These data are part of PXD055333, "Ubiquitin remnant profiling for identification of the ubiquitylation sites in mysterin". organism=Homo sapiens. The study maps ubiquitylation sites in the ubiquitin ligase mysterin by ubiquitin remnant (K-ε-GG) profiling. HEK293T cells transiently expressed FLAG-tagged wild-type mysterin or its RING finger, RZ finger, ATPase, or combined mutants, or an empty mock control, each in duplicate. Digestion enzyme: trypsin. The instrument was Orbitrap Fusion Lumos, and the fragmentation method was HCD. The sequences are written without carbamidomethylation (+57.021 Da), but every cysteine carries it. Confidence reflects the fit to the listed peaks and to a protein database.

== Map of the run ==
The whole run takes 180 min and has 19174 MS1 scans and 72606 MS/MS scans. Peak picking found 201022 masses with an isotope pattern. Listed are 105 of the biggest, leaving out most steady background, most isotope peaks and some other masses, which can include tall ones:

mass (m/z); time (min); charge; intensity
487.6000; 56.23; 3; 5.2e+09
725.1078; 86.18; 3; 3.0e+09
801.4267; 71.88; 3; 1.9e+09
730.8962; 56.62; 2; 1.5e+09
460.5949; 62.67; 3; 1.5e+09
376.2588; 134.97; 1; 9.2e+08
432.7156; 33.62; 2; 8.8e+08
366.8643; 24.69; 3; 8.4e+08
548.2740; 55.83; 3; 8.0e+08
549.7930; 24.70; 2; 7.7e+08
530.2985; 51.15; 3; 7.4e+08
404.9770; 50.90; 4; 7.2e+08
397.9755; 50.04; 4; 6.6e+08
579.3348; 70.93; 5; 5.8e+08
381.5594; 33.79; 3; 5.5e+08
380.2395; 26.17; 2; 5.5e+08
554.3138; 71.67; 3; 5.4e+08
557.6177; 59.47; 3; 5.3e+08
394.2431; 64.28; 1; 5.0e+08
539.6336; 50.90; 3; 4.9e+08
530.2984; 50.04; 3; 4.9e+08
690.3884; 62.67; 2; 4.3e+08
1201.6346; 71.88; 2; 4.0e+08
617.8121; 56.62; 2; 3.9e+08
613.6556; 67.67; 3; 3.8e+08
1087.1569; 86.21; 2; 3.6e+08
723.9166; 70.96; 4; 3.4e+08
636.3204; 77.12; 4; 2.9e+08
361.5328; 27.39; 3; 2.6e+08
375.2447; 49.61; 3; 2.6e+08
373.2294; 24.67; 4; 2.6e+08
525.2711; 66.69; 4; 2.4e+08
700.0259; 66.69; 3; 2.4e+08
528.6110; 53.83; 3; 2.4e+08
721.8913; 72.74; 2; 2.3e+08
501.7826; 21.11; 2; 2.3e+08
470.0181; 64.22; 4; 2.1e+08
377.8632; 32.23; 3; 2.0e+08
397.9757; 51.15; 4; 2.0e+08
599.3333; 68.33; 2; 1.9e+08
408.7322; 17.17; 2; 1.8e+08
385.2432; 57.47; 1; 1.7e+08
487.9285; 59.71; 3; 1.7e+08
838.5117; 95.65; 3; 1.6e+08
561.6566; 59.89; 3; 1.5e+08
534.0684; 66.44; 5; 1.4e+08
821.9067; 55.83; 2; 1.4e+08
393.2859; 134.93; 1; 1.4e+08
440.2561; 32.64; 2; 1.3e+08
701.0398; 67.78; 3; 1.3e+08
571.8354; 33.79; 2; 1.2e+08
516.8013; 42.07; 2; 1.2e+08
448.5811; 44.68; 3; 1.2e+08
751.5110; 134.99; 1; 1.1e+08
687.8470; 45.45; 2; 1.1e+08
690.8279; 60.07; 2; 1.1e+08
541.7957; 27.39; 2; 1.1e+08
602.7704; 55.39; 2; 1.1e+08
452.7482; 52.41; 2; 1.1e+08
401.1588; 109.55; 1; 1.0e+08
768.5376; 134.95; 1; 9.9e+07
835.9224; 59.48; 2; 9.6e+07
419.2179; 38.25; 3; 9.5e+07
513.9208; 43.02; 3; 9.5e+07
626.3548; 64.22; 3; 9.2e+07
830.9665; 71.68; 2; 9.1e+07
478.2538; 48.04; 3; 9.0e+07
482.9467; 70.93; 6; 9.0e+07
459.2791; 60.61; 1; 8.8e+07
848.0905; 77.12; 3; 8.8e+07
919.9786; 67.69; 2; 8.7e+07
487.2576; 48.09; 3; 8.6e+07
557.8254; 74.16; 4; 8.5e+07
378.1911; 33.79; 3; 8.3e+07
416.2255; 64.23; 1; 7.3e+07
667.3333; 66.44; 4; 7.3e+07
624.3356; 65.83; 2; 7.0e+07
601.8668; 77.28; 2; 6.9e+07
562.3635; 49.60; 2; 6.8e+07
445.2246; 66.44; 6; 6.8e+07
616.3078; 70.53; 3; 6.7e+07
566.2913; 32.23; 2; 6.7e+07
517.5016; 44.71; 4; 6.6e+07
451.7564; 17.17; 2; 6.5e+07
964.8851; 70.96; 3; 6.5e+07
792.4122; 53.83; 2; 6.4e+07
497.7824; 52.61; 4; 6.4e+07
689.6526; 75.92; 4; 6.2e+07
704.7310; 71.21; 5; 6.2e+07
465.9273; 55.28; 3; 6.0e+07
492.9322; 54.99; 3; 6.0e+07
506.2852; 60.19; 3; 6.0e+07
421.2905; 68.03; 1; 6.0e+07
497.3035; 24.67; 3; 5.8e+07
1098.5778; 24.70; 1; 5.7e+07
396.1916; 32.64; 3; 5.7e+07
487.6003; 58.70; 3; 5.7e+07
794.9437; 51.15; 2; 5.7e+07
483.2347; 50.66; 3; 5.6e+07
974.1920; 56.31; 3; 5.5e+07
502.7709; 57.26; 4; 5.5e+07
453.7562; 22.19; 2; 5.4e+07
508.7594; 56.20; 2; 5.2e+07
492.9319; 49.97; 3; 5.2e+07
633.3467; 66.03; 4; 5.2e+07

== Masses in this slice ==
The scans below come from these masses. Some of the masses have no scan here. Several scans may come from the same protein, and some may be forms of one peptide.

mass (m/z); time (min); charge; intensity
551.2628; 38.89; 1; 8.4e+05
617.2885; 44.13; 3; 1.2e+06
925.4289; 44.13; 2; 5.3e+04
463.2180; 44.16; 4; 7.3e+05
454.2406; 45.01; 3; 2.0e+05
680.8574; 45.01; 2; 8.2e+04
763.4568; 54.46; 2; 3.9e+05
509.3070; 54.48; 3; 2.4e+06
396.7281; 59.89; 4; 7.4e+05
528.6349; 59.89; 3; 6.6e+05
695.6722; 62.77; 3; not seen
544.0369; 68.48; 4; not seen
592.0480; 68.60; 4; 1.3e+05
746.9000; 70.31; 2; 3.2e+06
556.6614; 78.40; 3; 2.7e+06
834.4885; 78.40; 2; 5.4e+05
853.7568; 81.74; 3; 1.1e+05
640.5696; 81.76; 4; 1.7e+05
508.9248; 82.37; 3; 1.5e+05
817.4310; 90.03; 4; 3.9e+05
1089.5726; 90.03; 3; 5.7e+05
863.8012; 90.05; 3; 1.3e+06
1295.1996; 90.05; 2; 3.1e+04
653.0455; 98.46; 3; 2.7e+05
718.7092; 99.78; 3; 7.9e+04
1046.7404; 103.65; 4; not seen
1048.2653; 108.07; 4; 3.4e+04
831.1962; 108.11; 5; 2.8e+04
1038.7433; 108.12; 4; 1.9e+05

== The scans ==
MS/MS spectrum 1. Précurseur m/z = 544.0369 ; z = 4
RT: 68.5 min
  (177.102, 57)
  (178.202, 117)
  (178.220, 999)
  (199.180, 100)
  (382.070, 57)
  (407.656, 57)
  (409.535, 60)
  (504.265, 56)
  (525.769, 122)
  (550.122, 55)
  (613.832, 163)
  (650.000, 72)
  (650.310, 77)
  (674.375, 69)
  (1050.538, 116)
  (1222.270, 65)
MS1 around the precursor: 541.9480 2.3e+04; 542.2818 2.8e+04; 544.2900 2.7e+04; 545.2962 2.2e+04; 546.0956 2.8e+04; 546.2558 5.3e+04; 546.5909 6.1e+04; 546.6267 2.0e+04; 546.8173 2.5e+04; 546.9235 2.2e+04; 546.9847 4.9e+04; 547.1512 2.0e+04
Peptide: KSM[+15.9949]STVIRMPDGGFRLFSK - tentative; alternatively KSMSTVIRM[+15.9949]PDGGFRLFSK - speculative
The fragments leave the site open.
Peaks accounted for under the best match:
| m/z | ion |
|---|---|
| 525.769 | b9(2+) |
| 650.310 | b6 |
| 1050.538 | b9 |

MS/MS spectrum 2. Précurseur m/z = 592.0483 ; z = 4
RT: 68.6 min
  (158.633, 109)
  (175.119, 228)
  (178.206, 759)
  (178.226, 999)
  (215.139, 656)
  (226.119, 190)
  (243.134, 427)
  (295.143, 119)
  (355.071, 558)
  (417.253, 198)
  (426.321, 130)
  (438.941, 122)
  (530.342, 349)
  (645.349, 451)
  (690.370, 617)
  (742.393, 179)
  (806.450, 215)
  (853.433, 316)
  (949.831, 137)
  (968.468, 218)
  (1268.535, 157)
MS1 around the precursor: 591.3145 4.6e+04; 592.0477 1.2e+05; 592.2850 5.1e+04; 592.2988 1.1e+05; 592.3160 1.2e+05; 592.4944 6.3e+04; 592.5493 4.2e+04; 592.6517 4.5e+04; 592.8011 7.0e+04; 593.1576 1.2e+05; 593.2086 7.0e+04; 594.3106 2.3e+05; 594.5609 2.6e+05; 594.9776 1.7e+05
Peptide: LEIEKEIELGNEDYCIK[+114.0429]R - good
Peaks accounted for:
| m/z | ion |
|---|---|
| 175.119 | y1 |
| 215.139 | a2 |
| 243.134 | b2 |
| 417.253 | y2 |
| 530.342 | y3 |
| 690.370 | y4 |
| 742.393 | b6 |
| 853.433 | y5 |
| 968.468 | y6 |

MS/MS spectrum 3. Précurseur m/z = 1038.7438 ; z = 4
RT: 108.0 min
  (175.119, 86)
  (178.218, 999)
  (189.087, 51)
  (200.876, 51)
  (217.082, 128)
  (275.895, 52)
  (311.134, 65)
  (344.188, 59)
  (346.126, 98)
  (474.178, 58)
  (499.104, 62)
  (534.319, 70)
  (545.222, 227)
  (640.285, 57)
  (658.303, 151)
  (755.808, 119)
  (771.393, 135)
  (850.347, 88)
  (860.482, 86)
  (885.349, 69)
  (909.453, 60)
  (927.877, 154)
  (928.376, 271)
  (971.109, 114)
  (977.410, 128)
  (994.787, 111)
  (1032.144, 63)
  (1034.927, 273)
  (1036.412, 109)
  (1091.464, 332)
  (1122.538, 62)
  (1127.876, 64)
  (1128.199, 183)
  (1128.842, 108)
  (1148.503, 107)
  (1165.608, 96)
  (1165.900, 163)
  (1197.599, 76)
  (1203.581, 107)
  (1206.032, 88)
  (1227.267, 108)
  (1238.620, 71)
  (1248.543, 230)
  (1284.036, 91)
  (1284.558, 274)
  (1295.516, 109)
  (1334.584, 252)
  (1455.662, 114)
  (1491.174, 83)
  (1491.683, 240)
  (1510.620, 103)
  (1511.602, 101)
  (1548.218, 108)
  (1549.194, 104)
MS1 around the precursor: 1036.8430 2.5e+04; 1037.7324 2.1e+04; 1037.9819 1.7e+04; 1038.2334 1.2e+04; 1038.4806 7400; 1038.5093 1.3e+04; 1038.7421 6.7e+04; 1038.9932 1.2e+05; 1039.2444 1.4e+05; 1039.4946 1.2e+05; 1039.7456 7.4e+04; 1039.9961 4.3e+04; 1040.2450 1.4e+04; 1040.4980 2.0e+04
Peptide: TDEQALLSSILAK[+114.0429]TASNIIDVSAADSQGMEQHEYMDR - firm
Peaks accounted for:
| m/z | ion |
|---|---|
| 175.119 | y1 |
| 189.087 | a2 |
| 217.082 | b2 |
| 346.126 | b3 |
| 474.178 | b4 |
| 545.222 | b5 |
| 640.285 | b6-18 |
| 658.303 | b6 |
| 755.808 | y12(2+) |
| 771.393 | b7 |
| 850.347 | y6 |
| 927.877 | y16(2+) |
| 928.376 | y16(2+) 13C |
| 977.410 | y17(2+) |
| 1032.144 | y27(3+) |
| 1034.927 | y18(2+) |
| 1091.464 | y19(2+) |
| 1127.876 | y30(3+) |
| 1248.543 | y22(2+) |
| 1295.516 | y10 |
| 1334.584 | y24(2+) |
| 1455.662 | y25(2+) |
| 1491.174 | y26(2+) |
| 1491.683 | y26(2+) 13C |
| 1510.620 | y12 |

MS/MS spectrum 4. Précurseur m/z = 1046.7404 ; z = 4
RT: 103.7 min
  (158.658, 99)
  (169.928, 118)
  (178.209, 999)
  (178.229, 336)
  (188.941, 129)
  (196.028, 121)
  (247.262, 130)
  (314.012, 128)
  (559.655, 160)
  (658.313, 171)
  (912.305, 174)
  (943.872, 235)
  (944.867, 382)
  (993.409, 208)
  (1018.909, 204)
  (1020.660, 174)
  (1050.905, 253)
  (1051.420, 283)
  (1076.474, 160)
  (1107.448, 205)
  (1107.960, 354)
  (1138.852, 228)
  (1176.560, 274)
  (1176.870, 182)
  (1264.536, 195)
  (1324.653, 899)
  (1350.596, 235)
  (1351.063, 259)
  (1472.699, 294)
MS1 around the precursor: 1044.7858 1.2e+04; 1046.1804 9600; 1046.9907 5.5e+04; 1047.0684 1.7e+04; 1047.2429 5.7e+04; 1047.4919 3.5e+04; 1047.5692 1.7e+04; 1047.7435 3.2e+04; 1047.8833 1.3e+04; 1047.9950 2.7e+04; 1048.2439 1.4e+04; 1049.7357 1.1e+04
Compared with scan 3, this peptide measures about 31.99 Da heavier. Recurring here: scan 3's b6. Moved by the same mass, divided by the ion's charge: that scan's y16(2+) to 943.872, y17(2+) to 993.409, y18(2+) to 1050.905, y19(2+) to 1107.448, y22(2+) to 1264.536.
Peptide: TDEQALLSSILAK[+114.0429]TASNIIDVSAADSQGM[+15.9949]EQHEYM[+15.9949]DR - tentative
Peaks accounted for:
| m/z | ion |
|---|---|
| 658.313 | b6 |
| 943.872 | y16(2+) |
| 993.409 | y17(2+) |
| 1050.905 | y18(2+) |
| 1107.448 | y19(2+) |
| 1264.536 | y22(2+) |
| 1350.596 | y24(2+) |

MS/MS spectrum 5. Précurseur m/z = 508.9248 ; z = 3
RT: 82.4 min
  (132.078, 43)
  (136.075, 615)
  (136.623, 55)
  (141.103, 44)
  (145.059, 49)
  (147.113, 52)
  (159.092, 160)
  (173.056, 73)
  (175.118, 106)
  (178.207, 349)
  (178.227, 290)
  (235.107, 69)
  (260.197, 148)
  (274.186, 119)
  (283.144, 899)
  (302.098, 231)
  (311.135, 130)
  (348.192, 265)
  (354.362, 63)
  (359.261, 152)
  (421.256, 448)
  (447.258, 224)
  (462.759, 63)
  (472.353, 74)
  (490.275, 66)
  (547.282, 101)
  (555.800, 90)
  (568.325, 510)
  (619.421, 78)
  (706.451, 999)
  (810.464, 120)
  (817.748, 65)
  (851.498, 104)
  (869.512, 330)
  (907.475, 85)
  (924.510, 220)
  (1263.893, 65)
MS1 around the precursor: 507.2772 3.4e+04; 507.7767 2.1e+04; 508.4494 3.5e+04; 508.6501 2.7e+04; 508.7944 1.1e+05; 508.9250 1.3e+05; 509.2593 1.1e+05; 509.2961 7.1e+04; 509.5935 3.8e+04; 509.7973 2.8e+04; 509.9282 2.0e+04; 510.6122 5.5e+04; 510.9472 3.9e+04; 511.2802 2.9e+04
Peptide: DGELWNK[+114.0429]FFVR - firm
Peaks accounted for:
| m/z | ion |
|---|---|
| 145.059 | a2 |
| 159.092 | W immonium |
| 173.056 | b2 |
| 175.118 | y1 |
| 274.186 | y2 |
| 302.098 | b3 |
| 421.256 | y3 |
| 462.759 | y6(2+) |
| 547.282 | y7-17(2+) |
| 555.800 | y7(2+) |
| 568.325 | y4 |
| 810.464 | y5 |
| 907.475 | y6-17 |
| 924.510 | y6 |

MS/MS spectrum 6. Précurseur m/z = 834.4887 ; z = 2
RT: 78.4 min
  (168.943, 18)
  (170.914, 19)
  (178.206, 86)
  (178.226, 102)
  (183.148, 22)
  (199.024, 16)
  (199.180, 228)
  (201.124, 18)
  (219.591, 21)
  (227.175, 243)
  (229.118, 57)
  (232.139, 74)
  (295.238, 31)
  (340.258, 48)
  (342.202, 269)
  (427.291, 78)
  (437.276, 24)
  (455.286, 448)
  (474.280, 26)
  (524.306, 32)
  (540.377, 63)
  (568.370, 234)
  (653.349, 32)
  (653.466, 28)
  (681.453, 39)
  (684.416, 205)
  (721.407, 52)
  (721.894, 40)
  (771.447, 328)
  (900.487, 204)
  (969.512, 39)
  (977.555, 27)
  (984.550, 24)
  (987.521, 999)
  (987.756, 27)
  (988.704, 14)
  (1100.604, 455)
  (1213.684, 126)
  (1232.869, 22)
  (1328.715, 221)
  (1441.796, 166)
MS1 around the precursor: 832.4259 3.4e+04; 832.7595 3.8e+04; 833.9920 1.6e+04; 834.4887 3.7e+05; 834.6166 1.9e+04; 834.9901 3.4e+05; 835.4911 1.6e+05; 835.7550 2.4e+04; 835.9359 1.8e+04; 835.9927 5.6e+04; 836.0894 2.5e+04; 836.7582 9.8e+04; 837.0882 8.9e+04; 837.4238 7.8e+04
Peptide: IILDLISESPIK[+114.0429]GR - firm
Peaks accounted for:
| m/z | ion |
|---|---|
| 199.180 | a2 |
| 201.124 | internal-IS |
| 227.175 | b2 |
| 229.118 | internal-LD |
| 232.139 | y2 |
| 340.258 | b3 |
| 342.202 | internal-ILD |
| 427.291 | a4 |
| 437.276 | b4-18 |
| 455.286 | b4 |
| 474.280 | y3 |
| 540.377 | a5 |
| 568.370 | b5 |
| 681.453 | b6 |
| 684.416 | y5 |
| 721.407 | y12(2+) |
| 771.447 | y6 |
| 900.487 | y7 |
| 969.512 | y8-18 |
| 984.550 | b9 |
| 987.521 | y8 |
| 1100.604 | y9 |
| 1213.684 | y10 |
| 1328.715 | y11 |
| 1441.796 | y12 |

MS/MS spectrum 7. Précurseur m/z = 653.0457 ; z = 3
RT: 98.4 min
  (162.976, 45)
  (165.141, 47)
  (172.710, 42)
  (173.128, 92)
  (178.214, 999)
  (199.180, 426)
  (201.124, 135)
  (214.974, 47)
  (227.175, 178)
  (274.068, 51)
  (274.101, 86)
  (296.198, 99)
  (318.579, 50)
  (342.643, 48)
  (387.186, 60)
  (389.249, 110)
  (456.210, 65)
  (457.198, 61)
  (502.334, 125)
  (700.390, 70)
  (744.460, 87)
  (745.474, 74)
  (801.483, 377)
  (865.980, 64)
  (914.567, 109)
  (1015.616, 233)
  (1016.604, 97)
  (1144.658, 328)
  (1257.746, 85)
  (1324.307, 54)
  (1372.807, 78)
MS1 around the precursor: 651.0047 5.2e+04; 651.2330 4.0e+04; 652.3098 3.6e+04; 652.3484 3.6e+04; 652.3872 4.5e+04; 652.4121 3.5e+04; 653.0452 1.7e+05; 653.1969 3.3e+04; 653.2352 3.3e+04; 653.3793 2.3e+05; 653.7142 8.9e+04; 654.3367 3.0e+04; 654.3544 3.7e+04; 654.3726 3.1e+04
Peptide: ILSISADIETIGEILK[+114.0429]K - firm
Peaks accounted for:
| m/z | ion |
|---|---|
| 173.128 | internal-LS-28 |
| 199.180 | a2 |
| 201.124 | internal-LS |
| 227.175 | b2 |
| 274.101 | internal-SAD |
| 296.198 | b3-18 |
| 387.186 | internal-ISAD |
| 389.249 | y2 |
| 502.334 | y3 |
| 700.390 | b7 |
| 744.460 | y5 |
| 801.483 | y6 |
| 865.980 | y15(2+) |
| 914.567 | y7 |
| 1015.616 | y8 |
| 1144.658 | y9 |
| 1257.746 | y10 |

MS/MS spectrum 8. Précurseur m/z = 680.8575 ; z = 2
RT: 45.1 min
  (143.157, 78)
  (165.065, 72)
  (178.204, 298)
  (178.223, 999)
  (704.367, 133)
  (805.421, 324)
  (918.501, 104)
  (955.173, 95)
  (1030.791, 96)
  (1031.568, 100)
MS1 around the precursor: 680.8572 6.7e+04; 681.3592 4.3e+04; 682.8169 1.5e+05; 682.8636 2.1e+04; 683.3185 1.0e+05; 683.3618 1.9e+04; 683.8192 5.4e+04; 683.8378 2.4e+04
Peptide: EAELLTSAEK[+114.0429]R - good
Peaks accounted for:
| m/z | ion |
|---|---|
| 704.367 | y5 |
| 805.421 | y6 |
| 918.501 | y7 |
| 1031.568 | y8 |

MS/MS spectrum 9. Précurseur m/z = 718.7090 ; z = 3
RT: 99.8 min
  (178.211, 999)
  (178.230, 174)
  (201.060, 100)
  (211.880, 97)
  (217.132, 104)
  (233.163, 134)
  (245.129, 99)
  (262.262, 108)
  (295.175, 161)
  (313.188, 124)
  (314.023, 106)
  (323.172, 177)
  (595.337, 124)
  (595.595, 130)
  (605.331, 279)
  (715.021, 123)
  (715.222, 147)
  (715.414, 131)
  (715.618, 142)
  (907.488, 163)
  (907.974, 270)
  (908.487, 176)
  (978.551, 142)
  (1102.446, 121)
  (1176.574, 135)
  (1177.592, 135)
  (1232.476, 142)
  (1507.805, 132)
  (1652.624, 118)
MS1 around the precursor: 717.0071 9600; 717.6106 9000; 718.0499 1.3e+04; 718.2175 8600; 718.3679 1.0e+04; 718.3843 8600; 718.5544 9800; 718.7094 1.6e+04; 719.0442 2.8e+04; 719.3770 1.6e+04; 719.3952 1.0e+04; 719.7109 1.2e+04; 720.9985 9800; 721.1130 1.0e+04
Peptide: GPSVPFSIFDEFLLSEK[+114.0429]K - tentative; alternatively GPSVPFSIFDEFLLSEKK[+114.0429] - speculative
The fragments leave the site open.
Peaks accounted for under the best match:
| m/z | ion |
|---|---|
| 323.172 | b4-18 |
| 605.331 | y4 |
| 907.488 | y14(2+) |
| 978.551 | y7 |
| 1176.574 | b11 |

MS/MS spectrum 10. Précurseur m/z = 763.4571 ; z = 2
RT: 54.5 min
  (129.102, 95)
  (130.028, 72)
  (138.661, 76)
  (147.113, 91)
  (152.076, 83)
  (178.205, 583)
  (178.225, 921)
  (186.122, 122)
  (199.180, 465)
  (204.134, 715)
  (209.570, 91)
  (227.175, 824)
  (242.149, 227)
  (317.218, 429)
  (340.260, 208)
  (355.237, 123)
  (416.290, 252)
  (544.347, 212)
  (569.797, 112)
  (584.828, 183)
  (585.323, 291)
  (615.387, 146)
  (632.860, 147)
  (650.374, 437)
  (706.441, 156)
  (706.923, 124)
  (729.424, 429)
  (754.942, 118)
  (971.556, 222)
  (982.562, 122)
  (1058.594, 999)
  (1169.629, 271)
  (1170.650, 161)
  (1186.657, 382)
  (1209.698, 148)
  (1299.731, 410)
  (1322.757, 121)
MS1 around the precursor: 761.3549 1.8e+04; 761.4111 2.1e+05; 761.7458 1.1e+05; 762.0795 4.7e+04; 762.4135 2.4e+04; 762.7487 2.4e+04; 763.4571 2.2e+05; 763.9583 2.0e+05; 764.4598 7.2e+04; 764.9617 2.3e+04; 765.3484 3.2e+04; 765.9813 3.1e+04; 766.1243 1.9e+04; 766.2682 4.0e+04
Peptide: ILLQSK[+114.0429]NAGAVIGK - firm
Peaks accounted for:
| m/z | ion |
|---|---|
| 129.102 | y1-18 |
| 147.113 | y1 |
| 186.122 | y2-18 |
| 199.180 | a2 |
| 204.134 | y2 |
| 227.175 | b2 |
| 242.149 | internal-LQ |
| 317.218 | y3 |
| 340.260 | b3 |
| 416.290 | y4 |
| 544.347 | y6 |
| 584.828 | y11-18(2+) |
| 585.323 | y11-17(2+) |
| 615.387 | y7 |
| 650.374 | y12(2+) |
| 706.923 | y13(2+) |
| 729.424 | y8 |
| 754.942 | p-17(2+) |
| 971.556 | y9 |
| 982.562 | b8 |
| 1058.594 | y10 |
| 1169.629 | y11-17 |
| 1186.657 | y11 |
| 1209.698 | b11 |
| 1299.731 | y12 |
| 1322.757 | b12 |

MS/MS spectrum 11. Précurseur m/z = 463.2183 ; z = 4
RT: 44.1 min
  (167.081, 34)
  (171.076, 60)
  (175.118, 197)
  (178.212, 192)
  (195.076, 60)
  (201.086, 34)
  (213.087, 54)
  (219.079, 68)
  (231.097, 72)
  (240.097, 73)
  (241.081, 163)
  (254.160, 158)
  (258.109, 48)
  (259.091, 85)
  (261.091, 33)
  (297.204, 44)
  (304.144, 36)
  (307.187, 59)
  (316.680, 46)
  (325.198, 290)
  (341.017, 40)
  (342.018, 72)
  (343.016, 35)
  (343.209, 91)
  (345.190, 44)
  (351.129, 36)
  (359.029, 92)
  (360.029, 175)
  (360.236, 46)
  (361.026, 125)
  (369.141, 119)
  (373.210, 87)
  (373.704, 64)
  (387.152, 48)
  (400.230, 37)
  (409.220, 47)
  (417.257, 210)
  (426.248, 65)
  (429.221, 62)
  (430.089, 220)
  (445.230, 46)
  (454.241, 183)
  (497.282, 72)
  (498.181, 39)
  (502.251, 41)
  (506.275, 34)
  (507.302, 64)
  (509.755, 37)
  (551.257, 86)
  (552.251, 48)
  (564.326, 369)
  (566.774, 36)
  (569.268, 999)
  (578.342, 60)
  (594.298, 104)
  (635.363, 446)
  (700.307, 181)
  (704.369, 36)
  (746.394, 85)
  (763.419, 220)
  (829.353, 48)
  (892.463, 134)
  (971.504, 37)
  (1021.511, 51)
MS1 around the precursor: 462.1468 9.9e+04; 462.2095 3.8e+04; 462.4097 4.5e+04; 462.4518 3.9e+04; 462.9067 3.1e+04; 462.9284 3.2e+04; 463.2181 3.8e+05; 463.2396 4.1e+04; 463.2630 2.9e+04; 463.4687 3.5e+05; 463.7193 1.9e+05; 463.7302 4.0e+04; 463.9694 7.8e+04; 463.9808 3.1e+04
Peptide: RPAEDMEEEQAFK[+114.0429]R - firm
Peaks accounted for:
| m/z | ion |
|---|---|
| 175.118 | y1 |
| 201.086 | internal-AE |
| 231.097 | internal-EE-28 |
| 240.097 | internal-EQ-18 |
| 241.081 | internal-EE-18 |
| 254.160 | b2 |
| 258.109 | internal-EQ |
| 259.091 | internal-EE |
| 261.091 | internal-ME |
| 297.204 | a3 |
| 307.187 | b3-18 |
| 325.198 | b3 |
| 369.141 | internal-EEQ-18 |
| 373.704 | y5-17(2+) |
| 387.152 | internal-EEQ |
| 400.230 | y2-17 |
| 417.257 | y2 |
| 426.248 | a4 |
| 454.241 | b4 |
| 502.251 | y7-18(2+) |
| 551.257 | b5-18 |
| 564.326 | y3 |
| 566.774 | y8-18(2+) |
| 569.268 | b5 |
| 635.363 | y4 |
| 700.307 | b6 |
| 746.394 | y5-17 |
| 763.419 | y5 |
| 829.353 | b7 |
| 892.463 | y6 |
| 1021.511 | y7 |

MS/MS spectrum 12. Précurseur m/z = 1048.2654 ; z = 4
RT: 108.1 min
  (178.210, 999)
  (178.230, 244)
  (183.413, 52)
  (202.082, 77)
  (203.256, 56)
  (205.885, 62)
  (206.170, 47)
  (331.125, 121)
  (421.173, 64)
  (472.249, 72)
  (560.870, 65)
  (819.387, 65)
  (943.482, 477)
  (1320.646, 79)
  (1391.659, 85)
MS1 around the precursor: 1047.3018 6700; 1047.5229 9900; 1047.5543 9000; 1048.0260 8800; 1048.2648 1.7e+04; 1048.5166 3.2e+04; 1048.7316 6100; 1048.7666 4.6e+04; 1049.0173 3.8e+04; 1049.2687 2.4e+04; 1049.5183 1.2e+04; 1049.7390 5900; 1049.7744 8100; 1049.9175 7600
Peptide: SNEYQLIDCAQYFLDKIDVIK[+114.0429]QADYVPSDQDLLR - speculative; alternatively SNEYQLIDCAQYFLDK[+114.0429]IDVIKQADYVPSDQDLLR - speculative
The fragments leave the site open.
Peaks accounted for under the best match:
| m/z | ion |
|---|---|
| 202.082 | b2 |
| 331.125 | b3 |
| 421.173 | internal-EYQ |
| 472.249 | y8(2+) |
| 943.482 | y8 |
| 1320.646 | y11 |

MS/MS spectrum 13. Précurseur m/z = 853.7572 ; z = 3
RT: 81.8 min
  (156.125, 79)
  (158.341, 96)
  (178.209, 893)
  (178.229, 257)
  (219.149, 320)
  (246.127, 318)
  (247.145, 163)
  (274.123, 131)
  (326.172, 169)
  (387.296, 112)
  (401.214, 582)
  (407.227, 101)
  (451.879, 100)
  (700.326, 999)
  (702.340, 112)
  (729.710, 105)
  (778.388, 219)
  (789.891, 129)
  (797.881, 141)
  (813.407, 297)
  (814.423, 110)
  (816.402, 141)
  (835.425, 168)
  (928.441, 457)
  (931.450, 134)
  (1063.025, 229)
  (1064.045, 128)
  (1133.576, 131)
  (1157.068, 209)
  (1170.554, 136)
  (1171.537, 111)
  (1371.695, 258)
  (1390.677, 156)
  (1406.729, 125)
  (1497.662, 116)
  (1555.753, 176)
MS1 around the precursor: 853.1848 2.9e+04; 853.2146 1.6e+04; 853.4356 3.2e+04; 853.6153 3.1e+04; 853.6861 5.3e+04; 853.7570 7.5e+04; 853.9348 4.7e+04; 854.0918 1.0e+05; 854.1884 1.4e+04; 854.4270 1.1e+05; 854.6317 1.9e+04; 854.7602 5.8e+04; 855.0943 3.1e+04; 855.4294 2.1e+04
Peptide: FVSTPFHEIMSLK[+114.0429]DLPSDPER - good
Peaks accounted for:
| m/z | ion |
|---|---|
| 219.149 | a2 |
| 247.145 | b2 |
| 326.172 | internal-DLP |
| 401.214 | y3 |
| 700.326 | y6 |
| 813.407 | y7 |
| 816.402 | b7 |
| 928.441 | y8 |
| 1063.025 | y17(2+) |
| 1157.068 | y19(2+) |
| 1170.554 | y9 |
| 1371.695 | b12-18 |

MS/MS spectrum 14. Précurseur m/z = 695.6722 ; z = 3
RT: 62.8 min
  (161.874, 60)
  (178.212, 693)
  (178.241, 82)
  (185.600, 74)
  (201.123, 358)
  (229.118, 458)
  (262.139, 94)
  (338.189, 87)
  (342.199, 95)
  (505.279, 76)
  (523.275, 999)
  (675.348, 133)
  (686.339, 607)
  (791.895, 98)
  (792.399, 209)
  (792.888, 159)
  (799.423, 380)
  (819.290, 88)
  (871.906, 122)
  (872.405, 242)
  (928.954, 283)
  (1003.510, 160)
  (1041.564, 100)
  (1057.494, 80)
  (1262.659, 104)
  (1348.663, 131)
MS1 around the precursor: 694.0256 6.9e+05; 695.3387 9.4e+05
Peptide: unassigned

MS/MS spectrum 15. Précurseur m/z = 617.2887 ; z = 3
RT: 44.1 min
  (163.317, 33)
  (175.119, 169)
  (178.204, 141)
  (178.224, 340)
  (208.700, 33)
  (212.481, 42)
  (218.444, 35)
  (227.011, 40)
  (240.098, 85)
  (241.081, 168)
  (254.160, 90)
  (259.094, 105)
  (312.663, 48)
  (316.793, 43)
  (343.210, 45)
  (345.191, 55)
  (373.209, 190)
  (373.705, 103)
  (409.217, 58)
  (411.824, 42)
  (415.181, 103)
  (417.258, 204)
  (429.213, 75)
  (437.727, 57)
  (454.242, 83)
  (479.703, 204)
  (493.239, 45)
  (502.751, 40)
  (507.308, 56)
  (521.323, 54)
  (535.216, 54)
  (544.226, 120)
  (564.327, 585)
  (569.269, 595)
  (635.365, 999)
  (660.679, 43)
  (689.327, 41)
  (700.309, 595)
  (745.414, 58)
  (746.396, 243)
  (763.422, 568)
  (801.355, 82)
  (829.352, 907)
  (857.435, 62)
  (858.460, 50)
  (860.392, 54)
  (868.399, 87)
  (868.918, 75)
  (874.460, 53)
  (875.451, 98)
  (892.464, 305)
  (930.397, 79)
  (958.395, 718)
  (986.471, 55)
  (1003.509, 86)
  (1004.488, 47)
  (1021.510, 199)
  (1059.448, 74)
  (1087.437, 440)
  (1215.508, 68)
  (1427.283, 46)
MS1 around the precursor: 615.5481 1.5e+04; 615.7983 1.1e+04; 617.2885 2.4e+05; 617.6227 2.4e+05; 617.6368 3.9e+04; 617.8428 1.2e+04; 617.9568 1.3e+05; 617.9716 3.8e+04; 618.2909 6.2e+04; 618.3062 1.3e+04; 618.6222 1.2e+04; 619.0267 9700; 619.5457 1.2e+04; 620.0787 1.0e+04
Same neutral mass as scan 11, at another charge and at about the same time. Shared peaks include scan 11's b7, y1, y2, y3, y4, y5, y6 and y7.
Peptide: RPAEDMEEEQAFK[+114.0429]R - firm
Peaks accounted for:
| m/z | ion |
|---|---|
| 175.119 | y1 |
| 241.081 | internal-EE-18 |
| 254.160 | b2 |
| 259.094 | internal-EE |
| 373.705 | y5-17(2+) |
| 415.181 | b7(2+) |
| 417.258 | y2 |
| 437.727 | y6-18(2+) |
| 454.242 | b4 |
| 479.703 | b8(2+) |
| 502.751 | y7-17(2+) |
| 535.216 | b9-18(2+) |
| 544.226 | b9(2+) |
| 564.327 | y3 |
| 569.269 | b5 |
| 635.365 | y4 |
| 700.309 | b6 |
| 746.396 | y5-17 |
| 763.422 | y5 |
| 801.355 | a7 |
| 829.352 | b7 |
| 874.460 | y6-18 |
| 892.464 | y6 |
| 930.397 | a8 |
| 958.395 | b8 |
| 1003.509 | y7-18 |
| 1004.488 | y7-17 |
| 1021.510 | y7 |
| 1059.448 | a9 |
| 1087.437 | b9 |
| 1215.508 | b10 |

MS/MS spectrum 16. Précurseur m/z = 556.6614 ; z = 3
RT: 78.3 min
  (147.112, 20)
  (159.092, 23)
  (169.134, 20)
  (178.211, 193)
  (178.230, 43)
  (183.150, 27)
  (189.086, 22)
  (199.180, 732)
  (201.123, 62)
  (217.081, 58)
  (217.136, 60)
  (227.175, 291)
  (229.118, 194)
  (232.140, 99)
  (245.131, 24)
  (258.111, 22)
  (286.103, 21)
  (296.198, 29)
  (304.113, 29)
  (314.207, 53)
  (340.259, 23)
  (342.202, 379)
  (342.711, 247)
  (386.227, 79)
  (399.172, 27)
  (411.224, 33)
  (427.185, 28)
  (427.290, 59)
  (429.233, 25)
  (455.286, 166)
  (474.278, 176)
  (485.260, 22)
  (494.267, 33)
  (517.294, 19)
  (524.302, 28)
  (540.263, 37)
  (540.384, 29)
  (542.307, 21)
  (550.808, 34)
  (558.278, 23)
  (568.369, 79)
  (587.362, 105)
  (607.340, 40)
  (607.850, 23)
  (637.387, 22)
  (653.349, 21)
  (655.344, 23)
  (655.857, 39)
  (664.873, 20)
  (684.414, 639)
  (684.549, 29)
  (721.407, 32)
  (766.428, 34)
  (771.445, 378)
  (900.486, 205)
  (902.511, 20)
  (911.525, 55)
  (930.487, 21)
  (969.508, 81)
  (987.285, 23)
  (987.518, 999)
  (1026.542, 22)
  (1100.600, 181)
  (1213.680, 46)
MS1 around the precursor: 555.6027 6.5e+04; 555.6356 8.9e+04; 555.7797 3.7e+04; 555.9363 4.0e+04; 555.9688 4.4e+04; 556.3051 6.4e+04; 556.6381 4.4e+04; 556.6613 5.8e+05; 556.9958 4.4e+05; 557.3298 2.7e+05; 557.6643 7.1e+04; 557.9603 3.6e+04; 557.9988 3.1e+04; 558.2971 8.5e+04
The same neutral mass as scan 6, at another charge and at about the same time. Shared peaks include that scan's y3, y5, y6, y7, y8, y9, y10 and y12(2+).
Peptide: IILDLISESPIK[+114.0429]GR - firm
Peaks accounted for:
| m/z | ion |
|---|---|
| 189.086 | internal-SE-28 |
| 199.180 | a2 |
| 201.123 | internal-IS |
| 217.081 | internal-SE |
| 227.175 | b2 |
| 229.118 | internal-LD |
| 232.140 | y2 |
| 286.103 | internal-SES-18 |
| 296.198 | internal-LIS-18 |
| 304.113 | internal-SES |
| 314.207 | internal-LIS |
| 340.259 | b3 |
| 342.202 | internal-ILD |
| 342.711 | y5(2+) |
| 386.227 | y6(2+) |
| 427.290 | a4 |
| 429.233 | internal-DLIS |
| 455.286 | b4 |
| 474.278 | y3 |
| 485.260 | y8-18(2+) |
| 494.267 | y8(2+) |
| 550.808 | y9(2+) |
| 568.369 | b5 |
| 587.362 | y4 |
| 607.340 | y10(2+) |
| 655.857 | y11-18(2+) |
| 684.414 | y5 |
| 721.407 | y12(2+) |
| 771.445 | y6 |
| 900.486 | y7 |
| 969.508 | y8-18 |
| 987.518 | y8 |
| 1100.600 | y9 |
| 1213.680 | y10 |

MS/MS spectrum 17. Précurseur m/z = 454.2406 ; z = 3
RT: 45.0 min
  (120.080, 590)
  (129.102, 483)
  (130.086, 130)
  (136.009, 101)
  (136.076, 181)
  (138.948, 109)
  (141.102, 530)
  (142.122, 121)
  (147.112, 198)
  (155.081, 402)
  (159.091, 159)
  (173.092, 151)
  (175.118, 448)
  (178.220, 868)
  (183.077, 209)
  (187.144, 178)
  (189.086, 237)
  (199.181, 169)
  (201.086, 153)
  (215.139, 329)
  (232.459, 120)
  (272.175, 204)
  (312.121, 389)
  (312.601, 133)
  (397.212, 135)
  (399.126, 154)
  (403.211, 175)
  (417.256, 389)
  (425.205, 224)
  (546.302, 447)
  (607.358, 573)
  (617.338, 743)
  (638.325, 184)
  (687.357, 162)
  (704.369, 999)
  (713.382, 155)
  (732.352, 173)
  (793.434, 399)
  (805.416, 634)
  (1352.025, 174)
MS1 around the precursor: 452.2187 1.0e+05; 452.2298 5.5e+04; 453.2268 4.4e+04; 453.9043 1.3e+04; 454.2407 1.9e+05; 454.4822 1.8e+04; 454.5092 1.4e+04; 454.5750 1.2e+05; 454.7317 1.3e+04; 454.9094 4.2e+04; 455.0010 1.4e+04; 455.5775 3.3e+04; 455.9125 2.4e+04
Peptide: EAELLTSAEK[+114.0429]R - firm
Peaks accounted for:
| m/z | ion |
|---|---|
| 173.092 | a2 |
| 175.118 | y1 |
| 183.077 | b2-18 |
| 187.144 | internal-LT-28 |
| 189.086 | internal-TS |
| 201.086 | b2 |
| 215.139 | internal-LT |
| 312.121 | b3-18 |
| 403.211 | y6(2+) |
| 417.256 | y2 |
| 425.205 | b4-18 |
| 546.302 | y3 |
| 617.338 | y4 |
| 704.369 | y5 |
| 805.416 | y6 |

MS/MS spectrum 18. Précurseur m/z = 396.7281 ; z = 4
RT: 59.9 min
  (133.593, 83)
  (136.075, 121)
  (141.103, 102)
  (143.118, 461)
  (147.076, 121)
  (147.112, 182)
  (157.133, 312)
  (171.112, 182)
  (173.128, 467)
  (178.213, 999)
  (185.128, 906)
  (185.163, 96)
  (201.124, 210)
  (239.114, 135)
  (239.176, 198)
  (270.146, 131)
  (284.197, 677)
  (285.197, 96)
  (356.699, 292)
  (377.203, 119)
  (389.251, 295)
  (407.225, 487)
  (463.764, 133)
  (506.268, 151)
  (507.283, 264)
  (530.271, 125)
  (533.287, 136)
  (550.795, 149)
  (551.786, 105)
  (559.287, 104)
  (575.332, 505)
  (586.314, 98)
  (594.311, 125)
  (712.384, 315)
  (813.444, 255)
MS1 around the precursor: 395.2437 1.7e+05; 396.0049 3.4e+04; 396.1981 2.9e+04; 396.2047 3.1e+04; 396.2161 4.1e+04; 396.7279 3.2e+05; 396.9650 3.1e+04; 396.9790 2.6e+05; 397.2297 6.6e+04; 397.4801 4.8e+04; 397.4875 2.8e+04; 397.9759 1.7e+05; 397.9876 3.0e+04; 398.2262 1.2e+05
Peptide: LAVLSSSLTHWK[+114.0429]K - good
Peaks accounted for:
| m/z | ion |
|---|---|
| 143.118 | internal-AV-28 |
| 147.112 | y1 |
| 157.133 | a2 |
| 171.112 | internal-AV |
| 173.128 | internal-LS-28 |
| 185.128 | b2 |
| 201.124 | internal-LS |
| 239.114 | internal-TH |
| 284.197 | b3 |
| 356.699 | y4(2+) |
| 389.251 | y2 |
| 407.225 | y5(2+) |
| 463.764 | y6(2+) |
| 507.283 | y7(2+) |
| 550.795 | y8(2+) |
| 575.332 | y3 |
| 594.311 | y9(2+) |
| 712.384 | y4 |
| 813.444 | y5 |

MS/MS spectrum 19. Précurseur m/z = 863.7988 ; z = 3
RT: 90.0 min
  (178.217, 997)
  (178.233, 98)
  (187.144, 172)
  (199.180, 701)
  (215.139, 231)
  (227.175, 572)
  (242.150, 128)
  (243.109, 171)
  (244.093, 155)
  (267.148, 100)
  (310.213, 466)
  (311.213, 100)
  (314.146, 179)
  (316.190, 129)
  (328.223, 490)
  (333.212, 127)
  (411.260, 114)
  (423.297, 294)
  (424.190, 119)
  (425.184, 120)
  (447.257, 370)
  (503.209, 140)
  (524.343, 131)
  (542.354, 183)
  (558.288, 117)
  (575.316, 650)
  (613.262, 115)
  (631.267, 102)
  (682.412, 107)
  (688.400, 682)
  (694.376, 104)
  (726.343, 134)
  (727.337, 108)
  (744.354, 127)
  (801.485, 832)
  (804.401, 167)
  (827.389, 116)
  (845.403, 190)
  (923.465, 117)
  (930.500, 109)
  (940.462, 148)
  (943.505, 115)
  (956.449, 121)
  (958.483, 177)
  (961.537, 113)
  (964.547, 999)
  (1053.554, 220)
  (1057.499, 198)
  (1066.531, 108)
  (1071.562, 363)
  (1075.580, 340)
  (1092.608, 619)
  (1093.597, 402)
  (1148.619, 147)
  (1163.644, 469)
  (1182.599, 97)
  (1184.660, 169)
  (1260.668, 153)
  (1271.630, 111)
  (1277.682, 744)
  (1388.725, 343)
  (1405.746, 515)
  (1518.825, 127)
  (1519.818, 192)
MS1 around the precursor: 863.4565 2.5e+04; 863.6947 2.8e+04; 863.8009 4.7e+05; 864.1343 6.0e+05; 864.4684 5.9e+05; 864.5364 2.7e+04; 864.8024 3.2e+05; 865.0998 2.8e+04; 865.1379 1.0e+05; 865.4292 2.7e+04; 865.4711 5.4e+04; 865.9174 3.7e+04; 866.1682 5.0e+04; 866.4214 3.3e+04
Peptide: IITITGTQDQIQNAQYLLQNSVK - firm
Peaks accounted for:
| m/z | ion |
|---|---|
| 187.144 | internal-IT-28 |
| 199.180 | a2 |
| 215.139 | internal-IT |
| 227.175 | b2 |
| 242.150 | internal-QI |
| 243.109 | internal-QN |
| 244.093 | internal-QD |
| 310.213 | b3-18 |
| 314.146 | internal-QNA |
| 316.190 | y3-17 |
| 328.223 | b3 |
| 333.212 | y3 |
| 423.297 | b4-18 |
| 447.257 | y4 |
| 524.343 | b5-18 |
| 542.354 | b5 |
| 558.288 | y5-17 |
| 575.316 | y5 |
| 682.412 | b7-18 |
| 688.400 | y6 |
| 694.376 | y12-18(2+) |
| 801.485 | y7 |
| 943.505 | b9 |
| 964.547 | y8 |
| 1053.554 | b10-18 |
| 1066.531 | y19-17(2+) |
| 1071.562 | b10 |
| 1075.580 | y9-17 |
| 1092.608 | y9 |
| 1163.644 | y10 |
| 1184.660 | b11 |
| 1260.668 | y11-17 |
| 1277.682 | y11 |
| 1388.725 | y12-17 |
| 1405.746 | y12 |
| 1518.825 | y13 |
| 1519.818 | y13 13C |

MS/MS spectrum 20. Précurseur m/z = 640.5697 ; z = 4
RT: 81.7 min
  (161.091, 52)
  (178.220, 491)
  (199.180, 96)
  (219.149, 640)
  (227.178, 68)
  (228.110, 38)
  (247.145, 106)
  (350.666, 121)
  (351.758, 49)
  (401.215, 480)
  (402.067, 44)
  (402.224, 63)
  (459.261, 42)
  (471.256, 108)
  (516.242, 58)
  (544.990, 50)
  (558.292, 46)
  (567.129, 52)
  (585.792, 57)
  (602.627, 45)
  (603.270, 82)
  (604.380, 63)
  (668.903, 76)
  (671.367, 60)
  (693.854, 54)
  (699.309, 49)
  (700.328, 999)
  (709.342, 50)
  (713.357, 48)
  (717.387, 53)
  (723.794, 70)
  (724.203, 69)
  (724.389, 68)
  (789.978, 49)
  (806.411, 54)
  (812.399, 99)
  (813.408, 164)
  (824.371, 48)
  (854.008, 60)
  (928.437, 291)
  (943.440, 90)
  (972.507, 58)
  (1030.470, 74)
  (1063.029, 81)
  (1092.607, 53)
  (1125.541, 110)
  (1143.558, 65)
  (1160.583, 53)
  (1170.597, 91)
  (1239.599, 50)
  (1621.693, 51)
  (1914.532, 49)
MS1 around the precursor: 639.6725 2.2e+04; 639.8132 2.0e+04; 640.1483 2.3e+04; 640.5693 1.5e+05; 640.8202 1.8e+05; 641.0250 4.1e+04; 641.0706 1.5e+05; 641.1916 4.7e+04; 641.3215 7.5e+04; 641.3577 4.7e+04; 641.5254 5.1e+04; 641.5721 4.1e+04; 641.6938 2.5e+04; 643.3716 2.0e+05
Same neutral mass as scan 13, in a different charge state and at about the same time. Recurring here: that scan's b2, y3, y6, y7, y8 and y17(2+).
Peptide: FVSTPFHEIMSLK[+114.0429]DLPSDPER - good
Peaks accounted for:
| m/z | ion |
|---|---|
| 219.149 | a2 |
| 247.145 | b2 |
| 350.666 | y6(2+) |
| 401.215 | y3 |
| 471.256 | internal-LK[+114.0429]D |
| 516.242 | y4 |
| 558.292 | internal-SLK[+114.0429]D |
| 585.792 | y9(2+) |
| 603.270 | y5 |
| 700.328 | y6 |
| 813.408 | y7 |
| 928.437 | y8 |
| 1063.029 | y17(2+) |

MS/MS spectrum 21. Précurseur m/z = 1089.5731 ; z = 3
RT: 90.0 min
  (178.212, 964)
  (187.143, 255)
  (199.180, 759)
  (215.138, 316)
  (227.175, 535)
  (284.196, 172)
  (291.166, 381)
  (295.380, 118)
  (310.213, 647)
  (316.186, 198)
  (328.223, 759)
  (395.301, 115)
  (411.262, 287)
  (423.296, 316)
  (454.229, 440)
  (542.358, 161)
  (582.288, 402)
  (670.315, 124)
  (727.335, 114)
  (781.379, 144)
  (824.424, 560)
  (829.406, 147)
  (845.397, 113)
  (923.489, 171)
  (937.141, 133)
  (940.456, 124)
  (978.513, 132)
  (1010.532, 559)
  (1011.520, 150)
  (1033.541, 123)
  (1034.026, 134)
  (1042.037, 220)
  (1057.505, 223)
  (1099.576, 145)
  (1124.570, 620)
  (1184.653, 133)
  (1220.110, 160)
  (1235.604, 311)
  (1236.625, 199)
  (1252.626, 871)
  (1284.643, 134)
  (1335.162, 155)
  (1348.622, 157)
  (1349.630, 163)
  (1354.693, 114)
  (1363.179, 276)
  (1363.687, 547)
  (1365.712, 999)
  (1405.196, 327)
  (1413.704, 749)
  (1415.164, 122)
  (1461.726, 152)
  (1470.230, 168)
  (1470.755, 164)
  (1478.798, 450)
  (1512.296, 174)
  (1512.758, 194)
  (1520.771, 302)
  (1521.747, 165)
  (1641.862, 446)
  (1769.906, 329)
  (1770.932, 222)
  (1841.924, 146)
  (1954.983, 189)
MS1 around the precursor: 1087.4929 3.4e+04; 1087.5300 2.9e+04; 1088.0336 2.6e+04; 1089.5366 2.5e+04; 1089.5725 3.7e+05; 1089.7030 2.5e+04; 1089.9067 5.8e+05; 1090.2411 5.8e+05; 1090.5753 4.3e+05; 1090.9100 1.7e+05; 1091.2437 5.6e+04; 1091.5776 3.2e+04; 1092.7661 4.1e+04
Compared with scan 19, the neutral mass is about 677.32 Da heavier. Recurring here: scan 19's b2, b3, b5 and b11. Moved by the same mass: scan 19's y3 to 1010.532 (y8 here), y4 to 1124.570 (y9 here), y5 to 1252.626 (y10 here), y6 to 1365.712 (y11 here), y7 to 1478.798 (y12 here).
Peptide: IITITGTQDQIQNAQYLLQNSVK[+114.0429]QYSGK - firm
Peaks accounted for:
| m/z | ion |
|---|---|
| 187.143 | internal-IT-28 |
| 199.180 | a2 |
| 215.138 | internal-IT |
| 227.175 | b2 |
| 291.166 | y3 |
| 310.213 | b3-18 |
| 316.186 | internal-TIT |
| 328.223 | b3 |
| 423.296 | b4-18 |
| 454.229 | y4 |
| 542.358 | b5 |
| 582.288 | y5 |
| 824.424 | y6 |
| 923.489 | y7 |
| 1010.532 | y8 |
| 1042.037 | y17(2+) |
| 1124.570 | y9 |
| 1184.653 | b11 |
| 1220.110 | y20(2+) |
| 1235.604 | y10-17 |
| 1252.626 | y10 |
| 1363.179 | y23(2+) |
| 1363.687 | y23(2+) 13C |
| 1365.712 | y11 |
| 1405.196 | y24-17(2+) |
| 1413.704 | y24(2+) |
| 1461.726 | y25-17(2+) |
| 1478.798 | y12 |
| 1520.771 | y26(2+) |
| 1641.862 | y13 |
| 1769.906 | y14 |
| 1954.983 | y16 |

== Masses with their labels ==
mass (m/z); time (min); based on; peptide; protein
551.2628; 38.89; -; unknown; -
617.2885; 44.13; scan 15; RPAEDMEEEQAFK[+114.0429]R; HNRNPK
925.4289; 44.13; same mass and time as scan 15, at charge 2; RPAEDMEEEQAFK[+114.0429]R; HNRNPK
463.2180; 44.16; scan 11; RPAEDMEEEQAFK[+114.0429]R; HNRNPK
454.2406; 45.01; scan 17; EAELLTSAEK[+114.0429]R; BUB1B
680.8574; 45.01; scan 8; EAELLTSAEK[+114.0429]R; BUB1B
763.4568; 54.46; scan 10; ILLQSK[+114.0429]NAGAVIGK; HNRNPK
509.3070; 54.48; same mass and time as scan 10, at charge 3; ILLQSK[+114.0429]NAGAVIGK; HNRNPK
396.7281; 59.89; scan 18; LAVLSSSLTHWK[+114.0429]K; LAMTOR1
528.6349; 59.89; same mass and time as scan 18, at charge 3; LAVLSSSLTHWK[+114.0429]K; LAMTOR1
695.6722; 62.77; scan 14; unknown; -
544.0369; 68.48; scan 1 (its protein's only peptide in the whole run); KSM[+15.9949]STVIRMPDGGFRLFSK (only a guess); ATP2B3, if the peptide is right (rests on one peptide)
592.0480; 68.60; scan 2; LEIEKEIELGNEDYCIK[+114.0429]R; BUB1B
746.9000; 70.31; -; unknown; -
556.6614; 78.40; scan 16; IILDLISESPIK[+114.0429]GR; HNRNPK
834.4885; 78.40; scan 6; IILDLISESPIK[+114.0429]GR; HNRNPK
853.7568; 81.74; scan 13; FVSTPFHEIMSLK[+114.0429]DLPSDPER; BUB1B
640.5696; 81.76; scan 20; FVSTPFHEIMSLK[+114.0429]DLPSDPER; BUB1B
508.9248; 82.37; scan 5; DGELWNK[+114.0429]FFVR; BUB1B
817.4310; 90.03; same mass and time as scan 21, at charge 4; IITITGTQDQIQNAQYLLQNSVK[+114.0429]QYSGK; HNRNPK
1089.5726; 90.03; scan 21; IITITGTQDQIQNAQYLLQNSVK[+114.0429]QYSGK; HNRNPK
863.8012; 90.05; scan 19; IITITGTQDQIQNAQYLLQNSVK; HNRNPK
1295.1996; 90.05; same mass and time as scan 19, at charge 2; IITITGTQDQIQNAQYLLQNSVK; HNRNPK
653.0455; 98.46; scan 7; ILSISADIETIGEILK[+114.0429]K; HNRNPK
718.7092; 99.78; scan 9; GPSVPFSIFDEFLLSEK[+114.0429]K (only a guess); BUB1B, if the peptide is right
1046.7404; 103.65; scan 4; TDEQALLSSILAK[+114.0429]TASNIIDVSAADSQGM[+15.9949]EQHEYM[+15.9949]DR (uncertain); LAMTOR1, if the peptide is right
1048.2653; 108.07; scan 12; SNEYQLIDCAQYFLDKIDVIK[+114.0429]QADYVPSDQDLLR (only a guess); GNAS, if the peptide is right
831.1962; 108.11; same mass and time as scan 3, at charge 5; TDEQALLSSILAK[+114.0429]TASNIIDVSAADSQGMEQHEYMDR; LAMTOR1
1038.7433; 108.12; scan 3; TDEQALLSSILAK[+114.0429]TASNIIDVSAADSQGMEQHEYMDR; LAMTOR1

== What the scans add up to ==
- Scans 2, 5, 8, 13, 17 and 20: 4 peptides of Mitotic checkpoint serine/threonine-protein kinase BUB1 beta (BUB1B, O60566). These scans cover residues 429-439, 617-637, 753-770 and 989-999 of its 1050 residues. Scan 9 may belong here too.
- Scans 3 and 18: 2 peptides of Ragulator complex protein LAMTOR1 (LAMTOR1, Q6IAA8). These scans cover residues 48-84 and 92-104 of its 161 residues. Scan 4 may belong here too.
- Scans 6, 7, 10, 11, 15, 16, 19 and 21: 6 peptides of Heterogeneous nuclear ribonucleoprotein K (HNRNPK, P61978). These scans cover residues 22-35, 47-60, 87-103, 208-221 and 434-461 of its 463 residues.